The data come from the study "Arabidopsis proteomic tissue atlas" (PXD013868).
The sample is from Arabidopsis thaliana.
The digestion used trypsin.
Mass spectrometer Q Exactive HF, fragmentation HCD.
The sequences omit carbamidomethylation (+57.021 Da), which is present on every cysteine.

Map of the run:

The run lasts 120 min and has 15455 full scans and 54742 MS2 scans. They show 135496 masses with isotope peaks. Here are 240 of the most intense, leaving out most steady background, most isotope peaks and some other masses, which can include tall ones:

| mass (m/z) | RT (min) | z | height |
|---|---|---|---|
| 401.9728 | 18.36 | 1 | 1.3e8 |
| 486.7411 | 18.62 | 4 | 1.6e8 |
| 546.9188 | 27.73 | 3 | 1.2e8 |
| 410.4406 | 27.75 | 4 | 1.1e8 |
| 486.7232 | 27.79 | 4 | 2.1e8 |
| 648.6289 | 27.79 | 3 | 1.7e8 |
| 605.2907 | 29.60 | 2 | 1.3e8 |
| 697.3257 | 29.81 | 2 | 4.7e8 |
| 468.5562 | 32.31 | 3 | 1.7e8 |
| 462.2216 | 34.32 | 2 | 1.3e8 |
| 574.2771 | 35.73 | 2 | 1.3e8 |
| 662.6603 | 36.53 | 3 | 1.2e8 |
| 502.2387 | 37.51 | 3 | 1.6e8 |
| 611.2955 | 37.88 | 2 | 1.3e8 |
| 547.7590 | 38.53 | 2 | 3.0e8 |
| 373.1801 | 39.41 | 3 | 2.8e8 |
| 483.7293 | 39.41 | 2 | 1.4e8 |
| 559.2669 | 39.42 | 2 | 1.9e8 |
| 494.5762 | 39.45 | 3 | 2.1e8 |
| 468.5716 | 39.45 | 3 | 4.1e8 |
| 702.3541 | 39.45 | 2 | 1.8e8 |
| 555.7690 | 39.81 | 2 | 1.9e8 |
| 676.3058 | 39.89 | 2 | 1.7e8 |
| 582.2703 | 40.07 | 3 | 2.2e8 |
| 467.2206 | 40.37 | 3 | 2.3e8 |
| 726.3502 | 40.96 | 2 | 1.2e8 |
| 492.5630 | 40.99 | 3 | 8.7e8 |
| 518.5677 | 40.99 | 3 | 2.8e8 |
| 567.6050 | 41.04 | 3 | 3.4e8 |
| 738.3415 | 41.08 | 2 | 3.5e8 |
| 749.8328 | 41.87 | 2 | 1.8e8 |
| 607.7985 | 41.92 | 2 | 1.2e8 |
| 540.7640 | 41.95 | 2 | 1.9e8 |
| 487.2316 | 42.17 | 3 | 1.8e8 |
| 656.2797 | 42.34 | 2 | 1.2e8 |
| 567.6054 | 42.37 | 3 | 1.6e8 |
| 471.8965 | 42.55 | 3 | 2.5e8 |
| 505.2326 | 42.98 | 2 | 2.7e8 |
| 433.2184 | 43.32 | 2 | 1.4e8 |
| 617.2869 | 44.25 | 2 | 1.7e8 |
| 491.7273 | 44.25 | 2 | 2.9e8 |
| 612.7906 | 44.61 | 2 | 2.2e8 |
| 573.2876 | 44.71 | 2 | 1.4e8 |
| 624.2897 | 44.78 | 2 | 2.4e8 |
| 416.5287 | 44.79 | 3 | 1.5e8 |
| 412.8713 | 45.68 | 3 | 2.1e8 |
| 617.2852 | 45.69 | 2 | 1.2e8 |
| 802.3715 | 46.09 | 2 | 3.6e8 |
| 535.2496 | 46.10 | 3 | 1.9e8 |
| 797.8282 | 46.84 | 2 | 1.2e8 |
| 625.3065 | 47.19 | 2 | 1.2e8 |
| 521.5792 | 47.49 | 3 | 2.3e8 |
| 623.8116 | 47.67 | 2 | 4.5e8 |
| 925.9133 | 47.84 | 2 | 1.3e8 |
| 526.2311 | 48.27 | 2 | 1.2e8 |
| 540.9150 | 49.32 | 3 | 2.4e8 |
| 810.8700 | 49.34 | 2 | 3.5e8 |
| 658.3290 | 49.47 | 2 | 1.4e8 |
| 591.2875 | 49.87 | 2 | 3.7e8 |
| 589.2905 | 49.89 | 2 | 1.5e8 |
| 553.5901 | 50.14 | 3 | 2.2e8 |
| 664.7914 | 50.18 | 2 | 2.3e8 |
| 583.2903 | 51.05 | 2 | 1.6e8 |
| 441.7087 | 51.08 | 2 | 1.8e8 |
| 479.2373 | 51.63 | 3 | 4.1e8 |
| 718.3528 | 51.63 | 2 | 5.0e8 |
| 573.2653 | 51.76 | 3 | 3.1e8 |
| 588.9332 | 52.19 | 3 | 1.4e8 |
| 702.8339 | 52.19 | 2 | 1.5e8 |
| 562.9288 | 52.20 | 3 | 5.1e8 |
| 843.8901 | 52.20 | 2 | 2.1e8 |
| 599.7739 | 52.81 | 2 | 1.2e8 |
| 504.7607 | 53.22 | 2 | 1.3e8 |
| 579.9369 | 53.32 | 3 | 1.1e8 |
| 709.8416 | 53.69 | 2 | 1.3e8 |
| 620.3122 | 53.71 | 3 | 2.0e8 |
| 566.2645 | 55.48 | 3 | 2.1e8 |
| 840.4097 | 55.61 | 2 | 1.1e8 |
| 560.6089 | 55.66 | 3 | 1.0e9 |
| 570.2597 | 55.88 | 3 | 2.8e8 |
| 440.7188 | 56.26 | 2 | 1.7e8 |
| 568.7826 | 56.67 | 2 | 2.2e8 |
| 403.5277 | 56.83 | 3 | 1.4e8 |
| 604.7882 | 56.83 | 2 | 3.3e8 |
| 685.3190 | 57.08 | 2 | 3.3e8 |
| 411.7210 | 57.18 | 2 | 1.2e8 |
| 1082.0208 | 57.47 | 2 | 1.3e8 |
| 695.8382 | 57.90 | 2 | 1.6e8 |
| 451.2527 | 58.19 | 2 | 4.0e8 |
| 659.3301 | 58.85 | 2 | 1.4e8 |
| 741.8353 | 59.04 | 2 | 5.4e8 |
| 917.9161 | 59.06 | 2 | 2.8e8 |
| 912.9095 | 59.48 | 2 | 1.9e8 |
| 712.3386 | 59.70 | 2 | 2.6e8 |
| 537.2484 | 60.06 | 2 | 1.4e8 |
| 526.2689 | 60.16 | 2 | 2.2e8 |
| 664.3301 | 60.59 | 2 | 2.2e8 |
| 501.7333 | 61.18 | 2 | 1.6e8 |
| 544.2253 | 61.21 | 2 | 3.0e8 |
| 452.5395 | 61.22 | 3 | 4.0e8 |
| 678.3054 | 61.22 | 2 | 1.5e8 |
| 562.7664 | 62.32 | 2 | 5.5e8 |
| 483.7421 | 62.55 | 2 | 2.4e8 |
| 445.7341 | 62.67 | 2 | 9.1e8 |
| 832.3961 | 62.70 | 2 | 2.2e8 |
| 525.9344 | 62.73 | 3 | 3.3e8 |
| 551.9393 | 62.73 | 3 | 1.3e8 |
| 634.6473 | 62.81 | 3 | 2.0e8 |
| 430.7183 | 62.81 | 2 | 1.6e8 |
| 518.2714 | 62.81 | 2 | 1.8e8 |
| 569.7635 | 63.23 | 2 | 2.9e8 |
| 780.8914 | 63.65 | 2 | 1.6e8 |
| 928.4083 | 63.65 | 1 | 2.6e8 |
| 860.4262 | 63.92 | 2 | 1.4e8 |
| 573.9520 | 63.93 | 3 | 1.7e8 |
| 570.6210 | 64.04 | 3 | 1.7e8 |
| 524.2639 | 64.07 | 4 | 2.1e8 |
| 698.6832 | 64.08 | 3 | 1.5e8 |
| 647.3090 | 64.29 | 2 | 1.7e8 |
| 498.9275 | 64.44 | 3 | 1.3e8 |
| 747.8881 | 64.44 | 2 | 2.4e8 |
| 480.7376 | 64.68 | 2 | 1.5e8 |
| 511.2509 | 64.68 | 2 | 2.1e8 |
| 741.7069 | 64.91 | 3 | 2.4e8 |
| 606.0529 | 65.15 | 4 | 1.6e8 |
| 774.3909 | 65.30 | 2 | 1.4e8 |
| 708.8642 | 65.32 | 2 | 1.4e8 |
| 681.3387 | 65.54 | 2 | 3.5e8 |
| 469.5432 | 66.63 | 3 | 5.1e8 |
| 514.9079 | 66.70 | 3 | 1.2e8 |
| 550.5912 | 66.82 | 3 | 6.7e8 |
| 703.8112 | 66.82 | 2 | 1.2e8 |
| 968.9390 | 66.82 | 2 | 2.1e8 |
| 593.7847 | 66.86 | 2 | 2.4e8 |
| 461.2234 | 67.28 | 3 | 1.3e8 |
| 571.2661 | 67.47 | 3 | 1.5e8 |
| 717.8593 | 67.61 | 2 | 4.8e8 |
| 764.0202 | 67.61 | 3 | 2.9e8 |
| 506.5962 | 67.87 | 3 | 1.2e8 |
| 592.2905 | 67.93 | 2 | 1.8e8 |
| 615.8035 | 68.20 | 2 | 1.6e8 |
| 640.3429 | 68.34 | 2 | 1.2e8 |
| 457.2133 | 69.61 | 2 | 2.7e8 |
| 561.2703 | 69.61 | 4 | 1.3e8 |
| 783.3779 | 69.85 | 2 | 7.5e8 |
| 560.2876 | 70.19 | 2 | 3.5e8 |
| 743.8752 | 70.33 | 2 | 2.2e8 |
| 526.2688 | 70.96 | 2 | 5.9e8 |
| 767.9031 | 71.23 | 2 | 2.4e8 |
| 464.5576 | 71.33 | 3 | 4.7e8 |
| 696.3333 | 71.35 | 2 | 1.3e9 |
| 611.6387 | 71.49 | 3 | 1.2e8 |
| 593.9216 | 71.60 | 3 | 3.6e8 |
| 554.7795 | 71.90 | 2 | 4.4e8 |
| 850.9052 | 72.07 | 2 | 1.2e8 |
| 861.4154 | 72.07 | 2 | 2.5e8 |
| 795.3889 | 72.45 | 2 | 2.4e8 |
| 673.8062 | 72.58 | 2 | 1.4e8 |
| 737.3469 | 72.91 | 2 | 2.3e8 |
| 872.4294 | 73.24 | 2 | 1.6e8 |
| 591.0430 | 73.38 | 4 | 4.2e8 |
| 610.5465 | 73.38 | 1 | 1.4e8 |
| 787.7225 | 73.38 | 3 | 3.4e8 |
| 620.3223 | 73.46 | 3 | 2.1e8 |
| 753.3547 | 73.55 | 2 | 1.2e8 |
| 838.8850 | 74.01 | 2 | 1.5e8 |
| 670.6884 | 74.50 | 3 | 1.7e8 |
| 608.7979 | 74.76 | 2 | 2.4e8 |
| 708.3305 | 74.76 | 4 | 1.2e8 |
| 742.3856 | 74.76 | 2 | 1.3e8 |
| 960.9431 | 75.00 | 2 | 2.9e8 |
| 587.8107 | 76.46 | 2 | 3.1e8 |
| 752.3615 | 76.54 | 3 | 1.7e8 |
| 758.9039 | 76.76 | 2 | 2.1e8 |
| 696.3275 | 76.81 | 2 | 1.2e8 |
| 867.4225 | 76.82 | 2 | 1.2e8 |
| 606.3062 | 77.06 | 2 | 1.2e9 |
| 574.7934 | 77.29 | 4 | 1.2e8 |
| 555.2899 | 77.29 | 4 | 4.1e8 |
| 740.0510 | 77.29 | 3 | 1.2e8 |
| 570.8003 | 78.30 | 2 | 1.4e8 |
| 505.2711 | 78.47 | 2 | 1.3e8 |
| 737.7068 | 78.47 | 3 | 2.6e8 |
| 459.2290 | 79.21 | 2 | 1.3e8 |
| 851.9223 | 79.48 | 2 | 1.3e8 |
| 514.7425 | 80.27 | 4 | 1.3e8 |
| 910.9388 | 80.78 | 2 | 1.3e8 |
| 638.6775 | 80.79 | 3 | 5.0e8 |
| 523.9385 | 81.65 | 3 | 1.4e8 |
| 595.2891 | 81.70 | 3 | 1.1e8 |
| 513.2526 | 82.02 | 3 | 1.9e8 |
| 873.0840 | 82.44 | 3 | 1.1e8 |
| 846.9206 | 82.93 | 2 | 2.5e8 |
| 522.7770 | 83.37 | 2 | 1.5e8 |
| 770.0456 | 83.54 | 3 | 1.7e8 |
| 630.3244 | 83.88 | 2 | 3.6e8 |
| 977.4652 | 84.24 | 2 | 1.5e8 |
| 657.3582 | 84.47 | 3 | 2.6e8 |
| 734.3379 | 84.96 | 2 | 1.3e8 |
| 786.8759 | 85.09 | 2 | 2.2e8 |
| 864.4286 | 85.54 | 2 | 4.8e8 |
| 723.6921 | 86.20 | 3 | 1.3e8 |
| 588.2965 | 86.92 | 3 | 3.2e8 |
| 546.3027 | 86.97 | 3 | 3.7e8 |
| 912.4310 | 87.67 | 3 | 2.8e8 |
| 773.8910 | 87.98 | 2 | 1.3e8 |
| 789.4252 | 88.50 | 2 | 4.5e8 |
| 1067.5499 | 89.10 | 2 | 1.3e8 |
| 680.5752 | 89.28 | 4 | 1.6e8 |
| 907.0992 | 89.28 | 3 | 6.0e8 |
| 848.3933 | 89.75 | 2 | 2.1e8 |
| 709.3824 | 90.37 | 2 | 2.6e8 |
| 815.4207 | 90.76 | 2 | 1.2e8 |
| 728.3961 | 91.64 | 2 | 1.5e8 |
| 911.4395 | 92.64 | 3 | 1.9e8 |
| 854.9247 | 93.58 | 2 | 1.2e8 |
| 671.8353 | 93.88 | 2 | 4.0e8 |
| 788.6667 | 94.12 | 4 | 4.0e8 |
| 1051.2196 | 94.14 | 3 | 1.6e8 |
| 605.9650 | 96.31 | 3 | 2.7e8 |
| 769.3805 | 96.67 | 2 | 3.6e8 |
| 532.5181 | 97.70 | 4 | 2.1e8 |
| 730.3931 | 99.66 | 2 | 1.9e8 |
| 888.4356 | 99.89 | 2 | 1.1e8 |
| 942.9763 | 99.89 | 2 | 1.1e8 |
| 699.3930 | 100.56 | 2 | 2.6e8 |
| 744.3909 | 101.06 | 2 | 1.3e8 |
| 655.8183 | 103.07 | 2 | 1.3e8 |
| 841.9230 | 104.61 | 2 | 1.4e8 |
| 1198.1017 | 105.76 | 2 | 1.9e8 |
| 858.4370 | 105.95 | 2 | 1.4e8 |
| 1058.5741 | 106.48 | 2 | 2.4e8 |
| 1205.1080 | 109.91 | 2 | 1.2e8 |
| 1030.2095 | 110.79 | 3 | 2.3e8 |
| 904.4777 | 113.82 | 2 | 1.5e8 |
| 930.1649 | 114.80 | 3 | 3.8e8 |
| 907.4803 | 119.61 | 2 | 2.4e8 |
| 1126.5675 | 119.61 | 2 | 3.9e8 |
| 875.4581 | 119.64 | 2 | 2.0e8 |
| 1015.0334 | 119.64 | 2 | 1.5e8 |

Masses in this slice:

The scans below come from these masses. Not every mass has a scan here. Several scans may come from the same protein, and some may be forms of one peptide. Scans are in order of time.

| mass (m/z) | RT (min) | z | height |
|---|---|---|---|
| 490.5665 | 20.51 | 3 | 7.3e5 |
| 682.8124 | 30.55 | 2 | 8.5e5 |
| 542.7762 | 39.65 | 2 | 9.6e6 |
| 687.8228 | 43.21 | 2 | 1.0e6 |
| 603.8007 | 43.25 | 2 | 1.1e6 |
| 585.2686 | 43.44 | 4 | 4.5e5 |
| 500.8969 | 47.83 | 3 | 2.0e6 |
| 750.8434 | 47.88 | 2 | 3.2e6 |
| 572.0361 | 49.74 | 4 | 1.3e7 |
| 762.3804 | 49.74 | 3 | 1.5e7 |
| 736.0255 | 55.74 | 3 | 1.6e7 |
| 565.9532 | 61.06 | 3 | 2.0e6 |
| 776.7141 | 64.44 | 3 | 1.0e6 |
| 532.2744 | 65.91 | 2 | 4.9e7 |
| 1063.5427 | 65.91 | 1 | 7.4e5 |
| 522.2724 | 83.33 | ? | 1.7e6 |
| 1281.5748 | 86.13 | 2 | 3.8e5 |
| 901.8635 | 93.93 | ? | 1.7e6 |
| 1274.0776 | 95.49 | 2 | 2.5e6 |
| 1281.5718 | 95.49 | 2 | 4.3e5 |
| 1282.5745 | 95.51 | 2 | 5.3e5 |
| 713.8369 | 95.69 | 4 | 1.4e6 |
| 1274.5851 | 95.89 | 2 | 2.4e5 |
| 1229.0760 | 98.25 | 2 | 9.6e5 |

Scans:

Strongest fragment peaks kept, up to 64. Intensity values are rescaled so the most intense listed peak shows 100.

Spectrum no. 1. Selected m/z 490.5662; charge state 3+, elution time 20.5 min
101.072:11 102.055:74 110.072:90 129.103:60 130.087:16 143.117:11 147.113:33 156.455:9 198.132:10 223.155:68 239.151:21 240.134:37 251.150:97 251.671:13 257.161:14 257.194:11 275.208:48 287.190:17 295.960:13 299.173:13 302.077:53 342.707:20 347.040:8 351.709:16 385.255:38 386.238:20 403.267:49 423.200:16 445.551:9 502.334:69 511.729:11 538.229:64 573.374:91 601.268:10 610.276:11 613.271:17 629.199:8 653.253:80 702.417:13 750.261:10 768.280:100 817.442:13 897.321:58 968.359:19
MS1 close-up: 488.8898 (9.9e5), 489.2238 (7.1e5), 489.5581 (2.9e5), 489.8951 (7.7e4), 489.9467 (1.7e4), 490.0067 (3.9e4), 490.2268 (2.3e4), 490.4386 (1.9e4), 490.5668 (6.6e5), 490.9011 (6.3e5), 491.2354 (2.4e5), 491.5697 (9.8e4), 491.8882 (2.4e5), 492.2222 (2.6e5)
Annotated peaks:
101.072: Q immonium
102.055: E immonium
110.072: H immonium
129.103: y1-H2O
130.087: y1-NH3
147.113: y1
223.155: a2
251.150: b2
251.671: y4^2
257.161: internal QK
275.208: y2
287.190: y5^2
299.173: internal AVQ
342.707: y6-H2O^2
351.709: y6^2
385.255: y3-H2O
386.238: y3-NH3
403.267: y3
423.200: b4
502.334: y4
538.229: b5
573.374: y5
601.268: y11-H2O^2
610.276: y11^2
653.253: b6
702.417: y6
768.280: b7
817.442: y7
897.321: b8
968.359: b9
ID: HLGDDDDEAVQKK
Match probability: 0.99
Also possible: none close
Protein: Factor of DNA methylation 1 (FDM1, Q9S9P3)

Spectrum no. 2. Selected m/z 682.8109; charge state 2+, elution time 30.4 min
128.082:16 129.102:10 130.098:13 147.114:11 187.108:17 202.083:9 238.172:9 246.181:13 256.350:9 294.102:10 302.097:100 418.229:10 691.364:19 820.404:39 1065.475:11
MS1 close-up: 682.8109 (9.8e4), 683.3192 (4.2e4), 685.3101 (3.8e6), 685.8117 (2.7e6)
Annotated peaks:
129.102: y1-H2O
147.114: y1
187.108: b2
246.181: y2
418.229: y4
691.364: y7
820.404: y8
ID: VSNDEESSVGDVK
Match probability: 0.99
Also possible: none close
Protein: hypothetical protein (AT9943_LOCUS14487, A0A7G2EV87)

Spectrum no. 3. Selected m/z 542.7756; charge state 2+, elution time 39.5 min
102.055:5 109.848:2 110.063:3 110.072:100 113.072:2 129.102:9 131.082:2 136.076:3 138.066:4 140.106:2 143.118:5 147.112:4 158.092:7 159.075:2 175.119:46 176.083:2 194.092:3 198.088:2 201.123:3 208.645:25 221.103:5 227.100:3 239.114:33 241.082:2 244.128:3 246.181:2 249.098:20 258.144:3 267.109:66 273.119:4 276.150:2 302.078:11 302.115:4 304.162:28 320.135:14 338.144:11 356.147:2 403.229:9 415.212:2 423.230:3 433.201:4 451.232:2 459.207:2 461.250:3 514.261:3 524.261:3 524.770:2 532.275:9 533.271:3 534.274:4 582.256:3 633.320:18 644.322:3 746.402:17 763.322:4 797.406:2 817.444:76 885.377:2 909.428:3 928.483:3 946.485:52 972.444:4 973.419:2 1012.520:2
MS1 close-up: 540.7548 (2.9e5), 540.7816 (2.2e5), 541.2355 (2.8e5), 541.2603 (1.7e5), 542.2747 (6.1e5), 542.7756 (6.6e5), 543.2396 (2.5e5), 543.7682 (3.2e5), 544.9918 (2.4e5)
Annotated peaks:
102.055: E immonium
110.072: H immonium
158.092: y1-NH3
175.119: y1
239.114: a2
249.098: b2-H2O
267.109: b2
273.119: y2-NH3
320.135: b3-H2O
338.144: b3
403.229: y3
451.232: b4
459.207: internal TELD
514.261: y4-H2O
532.275: y4
533.271: parent-H2O^2
534.274: b5-H2O
633.320: y5
746.402: y6
817.444: y7
909.428: b8
928.483: y8-H2O
946.485: y8
ID: HEALTELDR via the M+1 peak
Match probability: 0.99
Also possible: none close
Protein: Factor of DNA methylation 1 (FDM1, Q9S9P3)

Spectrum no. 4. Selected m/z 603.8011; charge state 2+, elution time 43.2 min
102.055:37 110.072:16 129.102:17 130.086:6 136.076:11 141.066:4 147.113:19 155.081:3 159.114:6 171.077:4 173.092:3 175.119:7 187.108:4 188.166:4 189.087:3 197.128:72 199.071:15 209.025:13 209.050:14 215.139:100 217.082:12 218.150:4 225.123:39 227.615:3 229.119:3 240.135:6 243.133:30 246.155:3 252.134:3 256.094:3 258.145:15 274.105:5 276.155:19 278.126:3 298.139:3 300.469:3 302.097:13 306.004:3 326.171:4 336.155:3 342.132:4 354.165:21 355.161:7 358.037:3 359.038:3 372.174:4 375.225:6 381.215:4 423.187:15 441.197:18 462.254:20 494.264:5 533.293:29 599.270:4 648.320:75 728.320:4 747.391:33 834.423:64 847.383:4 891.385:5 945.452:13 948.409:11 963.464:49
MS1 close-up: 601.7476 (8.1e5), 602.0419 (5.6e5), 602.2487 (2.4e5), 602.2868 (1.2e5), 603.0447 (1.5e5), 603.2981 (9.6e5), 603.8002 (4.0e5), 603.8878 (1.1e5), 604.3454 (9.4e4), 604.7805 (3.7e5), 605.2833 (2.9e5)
Annotated peaks:
102.055: a1
129.102: y1-H2O
130.086: y1-NH3
147.113: y1
159.114: internal SV-CO
187.108: internal SV
189.087: internal ES-CO
199.071: internal ES-H2O
215.139: a2
217.082: internal ES
225.123: b2-H2O
229.119: internal VE
243.133: b2
256.094: internal DAS-H2O
258.145: y2-H2O
274.105: internal DAS
276.155: y2
354.165: b3-H2O
372.174: b3
375.225: y3
441.197: b4-H2O
462.254: y4
533.293: y5
648.320: y6
747.391: y7
834.423: y8
945.452: y9-H2O
963.464: y9
ID: ELESVDASVEK via the M+1 peak
Match probability: 0.99
Also possible: none close
Protein: hypothetical protein (At2g46080, A0A178VNI3)

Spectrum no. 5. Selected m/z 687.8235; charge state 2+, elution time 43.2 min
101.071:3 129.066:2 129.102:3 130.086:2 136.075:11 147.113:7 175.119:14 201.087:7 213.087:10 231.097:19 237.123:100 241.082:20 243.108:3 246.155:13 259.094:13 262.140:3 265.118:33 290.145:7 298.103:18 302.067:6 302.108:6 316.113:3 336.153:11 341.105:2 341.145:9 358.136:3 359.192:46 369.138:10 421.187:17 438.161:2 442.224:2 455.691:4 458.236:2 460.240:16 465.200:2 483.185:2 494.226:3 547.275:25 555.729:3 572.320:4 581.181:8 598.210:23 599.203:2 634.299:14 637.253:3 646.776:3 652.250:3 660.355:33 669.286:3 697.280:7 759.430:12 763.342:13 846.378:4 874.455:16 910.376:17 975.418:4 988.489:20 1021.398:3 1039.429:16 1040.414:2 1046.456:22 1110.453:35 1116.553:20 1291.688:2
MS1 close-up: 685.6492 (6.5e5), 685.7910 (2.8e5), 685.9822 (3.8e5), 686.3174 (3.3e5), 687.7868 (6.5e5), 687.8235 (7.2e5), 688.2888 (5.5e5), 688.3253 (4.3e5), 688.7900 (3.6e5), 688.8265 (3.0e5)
Annotated peaks:
101.071: internal GA-CO
129.066: internal GA
129.102: y1-H2O
130.086: y1-NH3
147.113: y1
213.087: internal PD
231.097: a2
241.082: b2-H2O
243.108: internal GAN
259.094: b2
262.140: y2
298.103: b3-H2O
316.113: b3
358.136: internal GAND
359.192: y3
369.138: b4-H2O
460.240: y4
483.185: b5-H2O
547.275: y5
598.210: b6-H2O
660.355: y6
697.280: b7-H2O
759.430: y7
874.455: y8
988.489: y9
1116.553: y11
ID: EEGANDVLSTPDK
Match probability: 0.99
Also possible: none close
Protein: SWI/SNF complex subunit SWI3D (SWI3D, Q8VY05)
Probable co-eluting peptide: TYAEM[Oxidation]ENVMDR [z=2] - y1 175.119, b2 265.118, y2 290.145, b3 336.153, y3 421.187, b4 465.200, y5 634.299, y6 763.342, y7 910.376, y9 1110.453

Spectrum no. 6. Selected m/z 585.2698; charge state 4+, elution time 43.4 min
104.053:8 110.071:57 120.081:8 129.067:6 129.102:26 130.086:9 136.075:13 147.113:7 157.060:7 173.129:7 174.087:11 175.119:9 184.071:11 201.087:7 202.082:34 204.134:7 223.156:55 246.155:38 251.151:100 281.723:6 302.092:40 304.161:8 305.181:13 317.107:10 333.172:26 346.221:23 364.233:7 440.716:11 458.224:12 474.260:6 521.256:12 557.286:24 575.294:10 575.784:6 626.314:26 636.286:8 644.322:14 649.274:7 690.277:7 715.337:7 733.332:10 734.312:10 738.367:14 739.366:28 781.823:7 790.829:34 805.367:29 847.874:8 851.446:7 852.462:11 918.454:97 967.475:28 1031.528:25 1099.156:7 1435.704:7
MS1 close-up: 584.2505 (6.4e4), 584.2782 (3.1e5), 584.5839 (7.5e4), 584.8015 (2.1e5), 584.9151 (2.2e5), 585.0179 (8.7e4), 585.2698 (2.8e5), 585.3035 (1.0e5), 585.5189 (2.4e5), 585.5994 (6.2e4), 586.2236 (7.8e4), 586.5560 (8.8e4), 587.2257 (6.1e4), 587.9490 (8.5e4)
Annotated peaks:
104.053: M immonium
129.102: y1-H2O
130.086: y1-NH3
147.113: y1
204.134: y2
305.181: y3
458.224: b4
521.256: y5
557.286: b5
626.314: b6-H2O
636.286: y6
644.322: b6
733.332: y7
781.823: y14-H2O^2
790.829: y14^2
ID: KAEEVSLNSDDREMPDTDTGK via the M+1 peak
Match probability: 0.99
Also possible: none close
Protein: SWI/SNF complex subunit SWI3D (SWI3D, Q8VY05)

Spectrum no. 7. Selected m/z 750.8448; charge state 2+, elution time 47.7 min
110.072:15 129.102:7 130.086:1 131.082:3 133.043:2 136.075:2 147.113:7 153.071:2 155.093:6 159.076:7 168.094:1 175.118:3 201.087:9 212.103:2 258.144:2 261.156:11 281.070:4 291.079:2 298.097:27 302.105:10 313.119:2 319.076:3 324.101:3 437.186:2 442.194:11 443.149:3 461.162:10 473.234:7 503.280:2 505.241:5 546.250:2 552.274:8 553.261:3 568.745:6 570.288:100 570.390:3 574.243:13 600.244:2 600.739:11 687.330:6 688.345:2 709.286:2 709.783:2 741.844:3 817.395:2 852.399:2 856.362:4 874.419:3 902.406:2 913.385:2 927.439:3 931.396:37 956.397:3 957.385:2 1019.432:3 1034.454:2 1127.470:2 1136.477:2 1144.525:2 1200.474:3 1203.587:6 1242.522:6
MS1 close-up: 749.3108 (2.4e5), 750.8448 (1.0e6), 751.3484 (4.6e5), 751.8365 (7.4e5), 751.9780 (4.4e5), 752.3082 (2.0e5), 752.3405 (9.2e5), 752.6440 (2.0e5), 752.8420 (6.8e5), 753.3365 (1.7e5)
Annotated peaks:
110.072: H immonium
129.102: y1-H2O
130.086: y1-NH3
133.043: C(cam) immonium
136.075: Y immonium
147.113: y1
261.156: y2
298.097: b2
324.101: internal CY
437.186: internal CYI
443.149: b3-H2O
461.162: b3
473.234: y4
546.250: a4
552.274: y5-H2O
553.261: y5-NH3
570.288: y5
574.243: b4
687.330: b5
741.844: parent-H2O^2
913.385: b7-H2O
927.439: y8
931.396: b7
1203.587: y10
ID: HCYILEDPPDNK
Match probability: 0.99
Also possible: none close
Protein: SWI/SNF complex subunit SWI3D (SWI3D, Q8VY05)

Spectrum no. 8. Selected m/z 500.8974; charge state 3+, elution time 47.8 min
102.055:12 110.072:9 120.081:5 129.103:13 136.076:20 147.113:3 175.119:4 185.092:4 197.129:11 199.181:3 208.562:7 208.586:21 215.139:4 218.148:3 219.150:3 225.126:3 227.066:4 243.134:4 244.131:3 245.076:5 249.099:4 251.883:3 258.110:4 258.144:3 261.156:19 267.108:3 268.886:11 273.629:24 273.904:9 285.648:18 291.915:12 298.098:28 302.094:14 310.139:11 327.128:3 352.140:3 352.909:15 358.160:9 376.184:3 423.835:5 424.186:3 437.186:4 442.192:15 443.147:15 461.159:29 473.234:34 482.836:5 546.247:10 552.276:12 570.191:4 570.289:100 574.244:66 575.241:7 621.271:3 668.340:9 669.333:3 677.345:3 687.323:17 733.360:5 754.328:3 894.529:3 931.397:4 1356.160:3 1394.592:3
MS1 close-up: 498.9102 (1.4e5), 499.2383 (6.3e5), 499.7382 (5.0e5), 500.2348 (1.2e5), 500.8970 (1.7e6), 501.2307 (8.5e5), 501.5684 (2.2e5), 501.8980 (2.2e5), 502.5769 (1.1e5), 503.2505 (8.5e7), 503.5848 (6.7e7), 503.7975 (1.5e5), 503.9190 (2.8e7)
Same neutral mass as scan 7, in a different charge state and at about the same time. The peaks in common include that scan's b3, b4, b5, b7, y1, y2, y4 and y5.
Annotated peaks:
102.055: E immonium
110.072: H immonium
129.103: y1-H2O
136.076: Y immonium
147.113: y1
215.139: internal LE-CO
227.066: internal ED-H2O
243.134: internal LE
244.131: y2-NH3
245.076: internal ED
261.156: y2
285.648: y5^2
298.098: b2
310.139: internal DPP
327.128: internal PDN
358.160: internal LED
376.184: y3
424.186: internal PPDN
437.186: internal CYI
443.147: b3-H2O
461.159: b3
473.234: y4
546.247: a4
552.276: y5-H2O
570.289: y5
574.244: b4
687.323: b5
931.397: b7
ID: HCYILEDPPDNK
Match probability: 0.99
Also possible: none close
Protein: SWI/SNF complex subunit SWI3D (SWI3D, Q8VY05)

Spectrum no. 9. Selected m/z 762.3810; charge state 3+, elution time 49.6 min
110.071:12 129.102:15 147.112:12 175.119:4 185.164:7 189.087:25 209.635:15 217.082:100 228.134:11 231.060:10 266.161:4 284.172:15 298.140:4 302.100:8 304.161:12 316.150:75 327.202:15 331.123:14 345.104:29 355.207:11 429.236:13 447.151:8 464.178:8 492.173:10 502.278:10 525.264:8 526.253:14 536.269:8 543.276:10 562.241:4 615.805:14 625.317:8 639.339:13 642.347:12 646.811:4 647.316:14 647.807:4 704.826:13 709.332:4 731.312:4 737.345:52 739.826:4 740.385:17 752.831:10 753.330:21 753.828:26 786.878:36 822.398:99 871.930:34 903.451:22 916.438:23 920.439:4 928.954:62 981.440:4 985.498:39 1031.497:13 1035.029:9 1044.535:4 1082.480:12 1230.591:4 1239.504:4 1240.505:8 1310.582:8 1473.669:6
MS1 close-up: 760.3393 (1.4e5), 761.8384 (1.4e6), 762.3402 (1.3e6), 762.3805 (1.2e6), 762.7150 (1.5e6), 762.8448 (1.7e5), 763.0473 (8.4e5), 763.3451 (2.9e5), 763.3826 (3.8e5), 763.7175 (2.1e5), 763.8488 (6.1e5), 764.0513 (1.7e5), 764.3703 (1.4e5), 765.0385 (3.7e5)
Annotated peaks:
175.119: y1
189.087: a2
217.082: b2
228.134: internal LN
298.140: b3-H2O
302.100: internal DGE
304.161: y2
316.150: b3
327.202: internal VLN
429.236: b4
525.264: b5-H2O
526.253: b5-NH3
543.276: b5
562.241: y4
615.805: y10^2
625.317: b6-NH3
642.347: b6
737.345: y13^2
786.878: y14^2
822.398: y15^2
871.930: y16^2
916.438: y7
920.439: y17-NH3^2
928.954: y17^2
985.498: y18^2
1035.029: y19^2
1044.535: y8
1230.591: y10
1473.669: y13
ID: SEVLNVAVGADGEKPKEEEER
Match probability: 0.99
Also possible: none close
Protein: SWI/SNF complex subunit SWI3D (SWI3D, Q8VY05)

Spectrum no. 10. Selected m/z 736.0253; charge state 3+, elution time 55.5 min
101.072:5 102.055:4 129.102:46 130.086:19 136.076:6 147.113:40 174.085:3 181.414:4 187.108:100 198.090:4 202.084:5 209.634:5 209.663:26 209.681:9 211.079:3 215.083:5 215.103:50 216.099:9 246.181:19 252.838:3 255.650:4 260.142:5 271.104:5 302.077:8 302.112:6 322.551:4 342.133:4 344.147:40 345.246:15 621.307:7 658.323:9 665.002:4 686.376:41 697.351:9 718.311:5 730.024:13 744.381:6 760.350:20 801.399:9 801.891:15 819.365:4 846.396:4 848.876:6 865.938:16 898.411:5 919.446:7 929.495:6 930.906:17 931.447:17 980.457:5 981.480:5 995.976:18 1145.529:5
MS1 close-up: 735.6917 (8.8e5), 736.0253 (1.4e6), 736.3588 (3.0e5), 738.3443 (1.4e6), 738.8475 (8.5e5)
Annotated peaks:
101.072: Q immonium
102.055: E immonium
129.102: y1-H2O
130.086: y1-NH3
147.113: y1
187.108: a2
215.103: b2
216.099: internal QS
246.181: y2
260.142: internal MK
344.147: b3
345.246: y3
621.307: y16^3
686.376: y6
697.351: y18^3
718.311: b6
730.024: parent-NH3^3
744.381: y13^2
760.350: b13^2
801.399: y7
801.891: y14^2
819.365: b7
865.938: y15^2
929.495: y8
930.906: b16^2
931.447: y16^2
980.457: b17^2
995.976: y17^2
ID: DVEMKDTLQSEKDPEDVVK via the M+1 peak
Match probability: 0.99
Also possible: none close
Protein: SWI/SNF complex subunit SWI3D (SWI3D, Q8VY05)

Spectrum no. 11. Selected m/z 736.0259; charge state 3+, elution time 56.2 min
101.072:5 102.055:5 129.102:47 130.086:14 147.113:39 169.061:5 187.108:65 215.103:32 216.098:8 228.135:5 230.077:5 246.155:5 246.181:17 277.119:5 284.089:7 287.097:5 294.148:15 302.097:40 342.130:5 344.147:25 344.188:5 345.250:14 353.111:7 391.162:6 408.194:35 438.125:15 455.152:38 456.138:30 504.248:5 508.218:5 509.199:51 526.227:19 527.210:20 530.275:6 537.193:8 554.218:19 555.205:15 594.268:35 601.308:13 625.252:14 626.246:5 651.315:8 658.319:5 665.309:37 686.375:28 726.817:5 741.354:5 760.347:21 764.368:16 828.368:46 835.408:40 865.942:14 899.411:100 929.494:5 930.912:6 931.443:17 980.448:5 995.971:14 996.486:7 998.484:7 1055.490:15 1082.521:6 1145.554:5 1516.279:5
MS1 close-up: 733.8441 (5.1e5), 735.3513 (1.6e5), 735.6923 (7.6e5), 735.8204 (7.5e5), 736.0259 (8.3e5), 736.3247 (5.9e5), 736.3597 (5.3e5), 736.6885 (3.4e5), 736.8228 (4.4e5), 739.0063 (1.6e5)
Annotated peaks:
101.072: Q immonium
102.055: E immonium
129.102: y1-H2O
130.086: y1-NH3
147.113: y1
187.108: a2
215.103: b2
246.181: y2
342.130: internal DPE
344.147: b3
345.250: y3
686.375: y6
760.347: b13^2
865.942: y15^2
929.494: y8
930.912: b16^2
980.448: b17^2
ID: DVEMKDTLQSEKDPEDVVK via the M+1 peak
Match probability: 0.99
Also possible: none close
Protein: SWI/SNF complex subunit SWI3D (SWI3D, Q8VY05)

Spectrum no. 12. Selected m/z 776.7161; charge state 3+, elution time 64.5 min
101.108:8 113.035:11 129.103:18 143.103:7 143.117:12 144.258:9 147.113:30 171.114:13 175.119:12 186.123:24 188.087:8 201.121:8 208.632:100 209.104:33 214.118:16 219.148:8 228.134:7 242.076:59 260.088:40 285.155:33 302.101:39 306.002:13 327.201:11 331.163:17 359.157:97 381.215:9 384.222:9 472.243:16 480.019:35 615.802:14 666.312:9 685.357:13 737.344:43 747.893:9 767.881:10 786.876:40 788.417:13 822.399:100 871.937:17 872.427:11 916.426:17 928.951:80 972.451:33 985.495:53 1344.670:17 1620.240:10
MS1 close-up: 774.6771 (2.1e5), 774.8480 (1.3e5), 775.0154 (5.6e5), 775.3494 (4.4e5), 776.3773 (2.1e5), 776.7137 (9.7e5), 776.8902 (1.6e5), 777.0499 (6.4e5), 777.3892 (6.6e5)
Against scan 9, this peptide measures about 43.01 Da heavier. Shared peaks include that scan's y7, y10^2, y13^2, y14^2, y15^2, y16^2, y17^2 and y18^2. Moved by the same mass: scan 9's b2 to 260.088, b3 to 359.157, b4 to 472.243, b6 to 685.357.
Annotated peaks:
101.108: K immonium
143.117: internal VA-CO
171.114: internal VA
175.119: y1
186.123: internal NV-CO
214.118: internal NV
228.134: internal LN
242.076: b2-H2O
260.088: b2
285.155: internal NVA
302.101: internal DGE
327.201: internal VLN
331.163: a3
359.157: b3
384.222: internal NVAV
472.243: b4
615.802: y10^2
685.357: b6
737.344: y13^2
786.876: y14^2
822.399: y15^2
871.937: y16^2
916.426: y7
928.951: y17^2
985.495: y18^2
ID: [Carbamyl]-SEVLNVAVGADGEKPKEEEER
Match probability: 0.85
Also possible: anything else (0.15)
Protein: SWI/SNF complex subunit SWI3D (SWI3D, Q8VY05)

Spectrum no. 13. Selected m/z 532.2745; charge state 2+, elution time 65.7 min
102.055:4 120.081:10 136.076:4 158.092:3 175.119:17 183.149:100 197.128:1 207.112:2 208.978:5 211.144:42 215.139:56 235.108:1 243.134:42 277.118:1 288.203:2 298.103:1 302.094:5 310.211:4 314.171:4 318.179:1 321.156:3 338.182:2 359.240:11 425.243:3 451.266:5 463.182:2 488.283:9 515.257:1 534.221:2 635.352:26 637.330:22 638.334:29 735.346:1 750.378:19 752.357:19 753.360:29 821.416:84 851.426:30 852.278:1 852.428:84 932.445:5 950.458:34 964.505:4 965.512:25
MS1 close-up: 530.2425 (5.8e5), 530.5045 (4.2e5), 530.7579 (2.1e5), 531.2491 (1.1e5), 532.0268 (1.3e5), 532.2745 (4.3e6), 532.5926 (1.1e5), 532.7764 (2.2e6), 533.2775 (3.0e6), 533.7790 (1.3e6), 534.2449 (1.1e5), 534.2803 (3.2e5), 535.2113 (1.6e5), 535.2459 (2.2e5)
Annotated peaks:
102.055: E immonium
120.081: F immonium
158.092: y1-NH3
175.119: y1
215.139: a2
243.134: b2
277.118: internal FE
288.203: y2
314.171: b3
318.179: y5^2
359.240: y3
463.182: internal EADF
488.283: y4
635.352: y5
750.378: y6
821.416: y7
932.445: y8-H2O
950.458: y8
ID: IEADFEAIR
Match probability: 0.99
Also possible: none close
Protein: SWI/SNF complex subunit SWI3D (SWI3D, Q8VY05)

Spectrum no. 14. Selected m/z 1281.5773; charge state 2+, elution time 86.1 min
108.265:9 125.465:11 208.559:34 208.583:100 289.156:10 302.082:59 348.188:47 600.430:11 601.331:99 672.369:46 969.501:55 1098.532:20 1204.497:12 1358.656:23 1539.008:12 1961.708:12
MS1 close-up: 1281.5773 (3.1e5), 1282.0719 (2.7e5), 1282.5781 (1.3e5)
Annotated peaks:
348.188: y4
601.331: y7
672.369: y8
969.501: y11
1098.532: y12
1204.497: b11
1358.656: y14
ID: FSSDMSSSDFILM[Oxidation]EPAEAPGVGSGK
Match probability: 0.90
Also possible: none close
Protein: SWI/SNF complex subunit SWI3D (SWI3D, Q8VY05)

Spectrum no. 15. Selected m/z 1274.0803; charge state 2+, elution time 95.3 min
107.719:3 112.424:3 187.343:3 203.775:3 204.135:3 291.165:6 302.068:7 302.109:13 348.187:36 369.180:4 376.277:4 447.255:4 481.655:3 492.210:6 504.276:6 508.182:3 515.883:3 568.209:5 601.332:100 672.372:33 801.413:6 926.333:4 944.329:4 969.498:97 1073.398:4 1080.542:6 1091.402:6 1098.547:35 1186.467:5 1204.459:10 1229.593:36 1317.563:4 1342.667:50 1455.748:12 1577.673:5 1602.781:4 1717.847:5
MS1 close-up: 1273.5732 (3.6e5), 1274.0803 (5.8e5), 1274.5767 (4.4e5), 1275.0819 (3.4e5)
Annotated peaks:
204.135: y2
291.165: y3
348.187: y4
447.255: y5
504.276: y6
568.209: b5
601.332: y7
672.372: y8
801.413: y9
926.333: b9-H2O
944.329: b9
969.498: y11
1073.398: b10-H2O
1080.542: y12-H2O
1091.402: b10
1098.547: y12
1186.467: b11-H2O
1204.459: b11
1229.593: y13
1317.563: b12
1342.667: y14
1455.748: y15
1577.673: b14
1717.847: y17
ID: FSSDMSSSDFILMEPAEAPGVGSGK via the M+1 peak
Match probability: 0.99
Also possible: none close
Protein: SWI/SNF complex subunit SWI3D (SWI3D, Q8VY05)

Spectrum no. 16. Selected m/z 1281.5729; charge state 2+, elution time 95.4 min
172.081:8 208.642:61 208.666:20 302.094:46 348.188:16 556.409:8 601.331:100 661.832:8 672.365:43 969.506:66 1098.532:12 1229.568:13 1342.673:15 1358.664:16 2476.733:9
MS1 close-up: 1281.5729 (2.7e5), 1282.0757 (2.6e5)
Same precursor as scan 14, but 9 min later. A modification may sit on another residue here, which would move the fragments between the two sites. Recurring here: that scan's y4, y7, y8, y11 and y12.
Annotated peaks:
348.188: y4
601.331: y7
672.365: y8
969.506: y11
1098.532: y12
1229.568: y13
1342.673: y14
ID: FSSDM[Oxidation]SSSDFILMEPAEAPGVGSGK
Match probability: 0.80
Also possible: FSSDMSSSDFILM[Oxidation]EPAEAPGVGSGK (0.10)
The site of the modification is ambiguous.
Protein: SWI/SNF complex subunit SWI3D (SWI3D, Q8VY05)

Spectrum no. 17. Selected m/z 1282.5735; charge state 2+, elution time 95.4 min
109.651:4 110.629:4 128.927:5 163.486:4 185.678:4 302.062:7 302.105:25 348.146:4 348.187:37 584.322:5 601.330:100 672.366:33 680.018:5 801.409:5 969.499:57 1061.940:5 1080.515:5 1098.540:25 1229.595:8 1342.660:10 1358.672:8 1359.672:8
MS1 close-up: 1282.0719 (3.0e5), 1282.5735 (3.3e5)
Annotated peaks:
348.187: y4
601.330: y7
672.366: y8
801.409: y9
969.499: y11
1098.540: y12
1342.660: y14
ID: FSSDM[Oxidation]SSSDFILMEPAEAPGVGSGK via the M+2 peak
Match probability: 0.80
Also possible: FSSDMSSSDFILM[Oxidation]EPAEAPGVGSGK via the M+2 peak (0.05)
The site of the modification is ambiguous.
Protein: SWI/SNF complex subunit SWI3D (SWI3D, Q8VY05)

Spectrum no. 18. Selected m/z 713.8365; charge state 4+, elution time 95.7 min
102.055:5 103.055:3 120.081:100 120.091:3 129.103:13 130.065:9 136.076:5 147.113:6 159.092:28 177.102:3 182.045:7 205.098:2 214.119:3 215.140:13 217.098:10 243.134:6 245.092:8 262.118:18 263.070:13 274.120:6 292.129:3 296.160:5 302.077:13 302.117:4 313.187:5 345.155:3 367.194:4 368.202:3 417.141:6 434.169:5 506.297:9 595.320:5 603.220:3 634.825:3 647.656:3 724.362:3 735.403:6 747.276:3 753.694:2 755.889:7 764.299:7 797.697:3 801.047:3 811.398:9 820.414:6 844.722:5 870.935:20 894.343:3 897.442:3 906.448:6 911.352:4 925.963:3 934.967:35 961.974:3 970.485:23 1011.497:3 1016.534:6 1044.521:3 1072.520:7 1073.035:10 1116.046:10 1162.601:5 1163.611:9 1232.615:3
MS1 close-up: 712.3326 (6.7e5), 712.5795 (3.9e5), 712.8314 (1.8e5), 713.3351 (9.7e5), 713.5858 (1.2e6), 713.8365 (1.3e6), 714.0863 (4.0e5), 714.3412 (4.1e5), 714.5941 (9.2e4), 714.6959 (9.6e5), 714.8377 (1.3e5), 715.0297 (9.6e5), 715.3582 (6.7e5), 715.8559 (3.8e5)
Annotated peaks:
102.055: E immonium
120.081: F immonium
129.103: y1-H2O
147.113: y1
159.092: W immonium
177.102: internal GF-CO
205.098: internal GF
215.140: internal EL-CO
243.134: internal EL
245.092: b2-NH3
262.118: b2
274.120: internal WS
292.129: internal SGF
302.117: b3-NH3
368.202: y7^2
417.141: b4-NH3
434.169: b4
506.297: y5
603.220: b5-NH3
634.825: y11^2
735.403: y7
747.276: b7-NH3
755.889: y13^2
764.299: b7
811.398: y14-H2O^2
820.414: y14^2
844.722: y23^3
870.935: y15^2
894.343: b8-NH3
897.442: y16-H2O^2
906.448: y16^2
911.352: b8
925.963: y17-H2O^2
934.967: y17^2
961.974: y18-NH3^2
970.485: y18^2
1011.497: y9
1072.520: y20^2
1116.046: y21^2
ID: FNGDWSGFAGATELEKEFETQGSSKK via the M+2 peak
Match probability: 0.99
Also possible: none close
Protein: Factor of DNA methylation 1 (FDM1, Q9S9P3)

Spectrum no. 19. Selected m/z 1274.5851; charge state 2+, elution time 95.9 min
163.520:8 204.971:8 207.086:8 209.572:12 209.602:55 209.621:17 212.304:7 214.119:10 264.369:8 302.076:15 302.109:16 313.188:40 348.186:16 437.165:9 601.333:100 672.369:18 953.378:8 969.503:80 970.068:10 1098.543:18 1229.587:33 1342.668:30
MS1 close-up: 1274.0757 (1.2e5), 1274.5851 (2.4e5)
Annotated peaks:
214.119: internal GVG
348.186: y4
437.165: b4
601.333: y7
672.369: y8
969.503: y11
1098.543: y12
1229.587: y13
1342.668: y14
ID: FSSDMSSSDFILMEPAEAPGVGSGK via the M+2 peak
Match probability: 0.90
Also possible: none close
Protein: SWI/SNF complex subunit SWI3D (SWI3D, Q8VY05)

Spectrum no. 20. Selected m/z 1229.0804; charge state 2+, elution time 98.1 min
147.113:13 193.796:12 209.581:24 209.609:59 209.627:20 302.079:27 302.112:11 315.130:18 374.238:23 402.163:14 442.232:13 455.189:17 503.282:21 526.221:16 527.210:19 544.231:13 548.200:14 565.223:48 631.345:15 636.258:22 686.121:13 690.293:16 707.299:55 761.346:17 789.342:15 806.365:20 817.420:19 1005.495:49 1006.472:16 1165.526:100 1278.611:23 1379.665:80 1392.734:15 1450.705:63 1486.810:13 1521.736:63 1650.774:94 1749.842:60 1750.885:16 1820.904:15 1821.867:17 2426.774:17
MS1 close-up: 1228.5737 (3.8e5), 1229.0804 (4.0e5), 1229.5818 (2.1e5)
Annotated peaks:
147.113: y1
315.130: internal ANE
374.238: y3
402.163: internal SANE
503.282: y4
548.200: b5-NH3
565.223: b5
631.345: y5
636.258: b6
707.299: b7
789.342: b8-NH3
806.365: b8
817.420: y6
1005.495: y8
1165.526: y9
1278.611: y10
1379.665: y11
1450.705: y12
1521.736: y13
1650.774: y14
1749.842: y15
1820.904: y16
ID: YSANEAAVEAATLCSTWQENLK via the M+1 peak
Match probability: 0.99
Also possible: none close
Protein: Factor of DNA methylation 1 (FDM1, Q9S9P3)

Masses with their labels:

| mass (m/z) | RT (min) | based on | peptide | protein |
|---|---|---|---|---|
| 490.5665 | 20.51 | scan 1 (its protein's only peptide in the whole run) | HLGDDDDEAVQKK | FDM1 (rests on one peptide) |
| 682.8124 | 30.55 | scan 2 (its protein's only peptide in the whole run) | VSNDEESSVGDVK | hypothetical protein (A0A7G2EV87) (rests on one peptide) |
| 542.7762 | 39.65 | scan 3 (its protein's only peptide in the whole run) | HEALTELDR via the M+1 peak | FDM1 (rests on one peptide) |
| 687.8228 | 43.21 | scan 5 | EEGANDVLSTPDK | SWI3D |
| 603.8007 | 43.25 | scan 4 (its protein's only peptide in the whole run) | ELESVDASVEK via the M+1 peak | hypothetical protein (A0A178VNI3) (rests on one peptide) |
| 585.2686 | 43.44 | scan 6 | KAEEVSLNSDDREMPDTDTGK via the M+1 peak | SWI3D |
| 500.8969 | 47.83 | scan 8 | HCYILEDPPDNK | SWI3D |
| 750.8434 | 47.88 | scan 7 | HCYILEDPPDNK | SWI3D |
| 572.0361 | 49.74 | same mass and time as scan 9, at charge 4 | SEVLNVAVGADGEKPKEEEER | SWI3D |
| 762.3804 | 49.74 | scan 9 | SEVLNVAVGADGEKPKEEEER | SWI3D |
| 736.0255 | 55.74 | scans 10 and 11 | DVEMKDTLQSEKDPEDVVK via the M+1 peak | SWI3D |
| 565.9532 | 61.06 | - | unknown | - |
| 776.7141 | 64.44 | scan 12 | [Carbamyl]-SEVLNVAVGADGEKPKEEEER | SWI3D |
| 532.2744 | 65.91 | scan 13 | IEADFEAIR | SWI3D |
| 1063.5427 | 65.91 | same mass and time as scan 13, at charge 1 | IEADFEAIR | SWI3D |
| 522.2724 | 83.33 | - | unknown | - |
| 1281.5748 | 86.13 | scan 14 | FSSDMSSSDFILM[Oxidation]EPAEAPGVGSGK | SWI3D |
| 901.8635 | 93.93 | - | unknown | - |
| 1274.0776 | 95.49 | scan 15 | FSSDMSSSDFILMEPAEAPGVGSGK via the M+1 peak | SWI3D |
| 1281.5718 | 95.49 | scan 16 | FSSDM[Oxidation]SSSDFILMEPAEAPGVGSGK (site uncertain) | SWI3D |
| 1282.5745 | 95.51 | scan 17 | FSSDM[Oxidation]SSSDFILMEPAEAPGVGSGK via the M+2 peak (site uncertain) | SWI3D |
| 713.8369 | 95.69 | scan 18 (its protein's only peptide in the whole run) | FNGDWSGFAGATELEKEFETQGSSKK via the M+2 peak | FDM1 (rests on one peptide) |
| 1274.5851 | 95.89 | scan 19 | FSSDMSSSDFILMEPAEAPGVGSGK via the M+2 peak | SWI3D |
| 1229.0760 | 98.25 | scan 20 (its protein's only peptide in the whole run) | YSANEAAVEAATLCSTWQENLK via the M+1 peak | FDM1 (rests on one peptide) |

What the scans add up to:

- Scans 1, 3, 18 and 20: 4 peptides of Factor of DNA methylation 1 (FDM1, Q9S9P3). These scans cover residues 174-199, 344-352, 430-442 and 520-541 of its 634 residues.
- Scans 5, 6, 7, 8, 9, 10, 11, 12, 13, 14, 15, 16, 17 and 19: 7 peptides of SWI/SNF complex subunit SWI3D (SWI3D, Q8VY05). These scans cover residues 96-116, 130-138, 342-366, 586-597, 629-649, 745-763 and 774-786 of its 985 residues.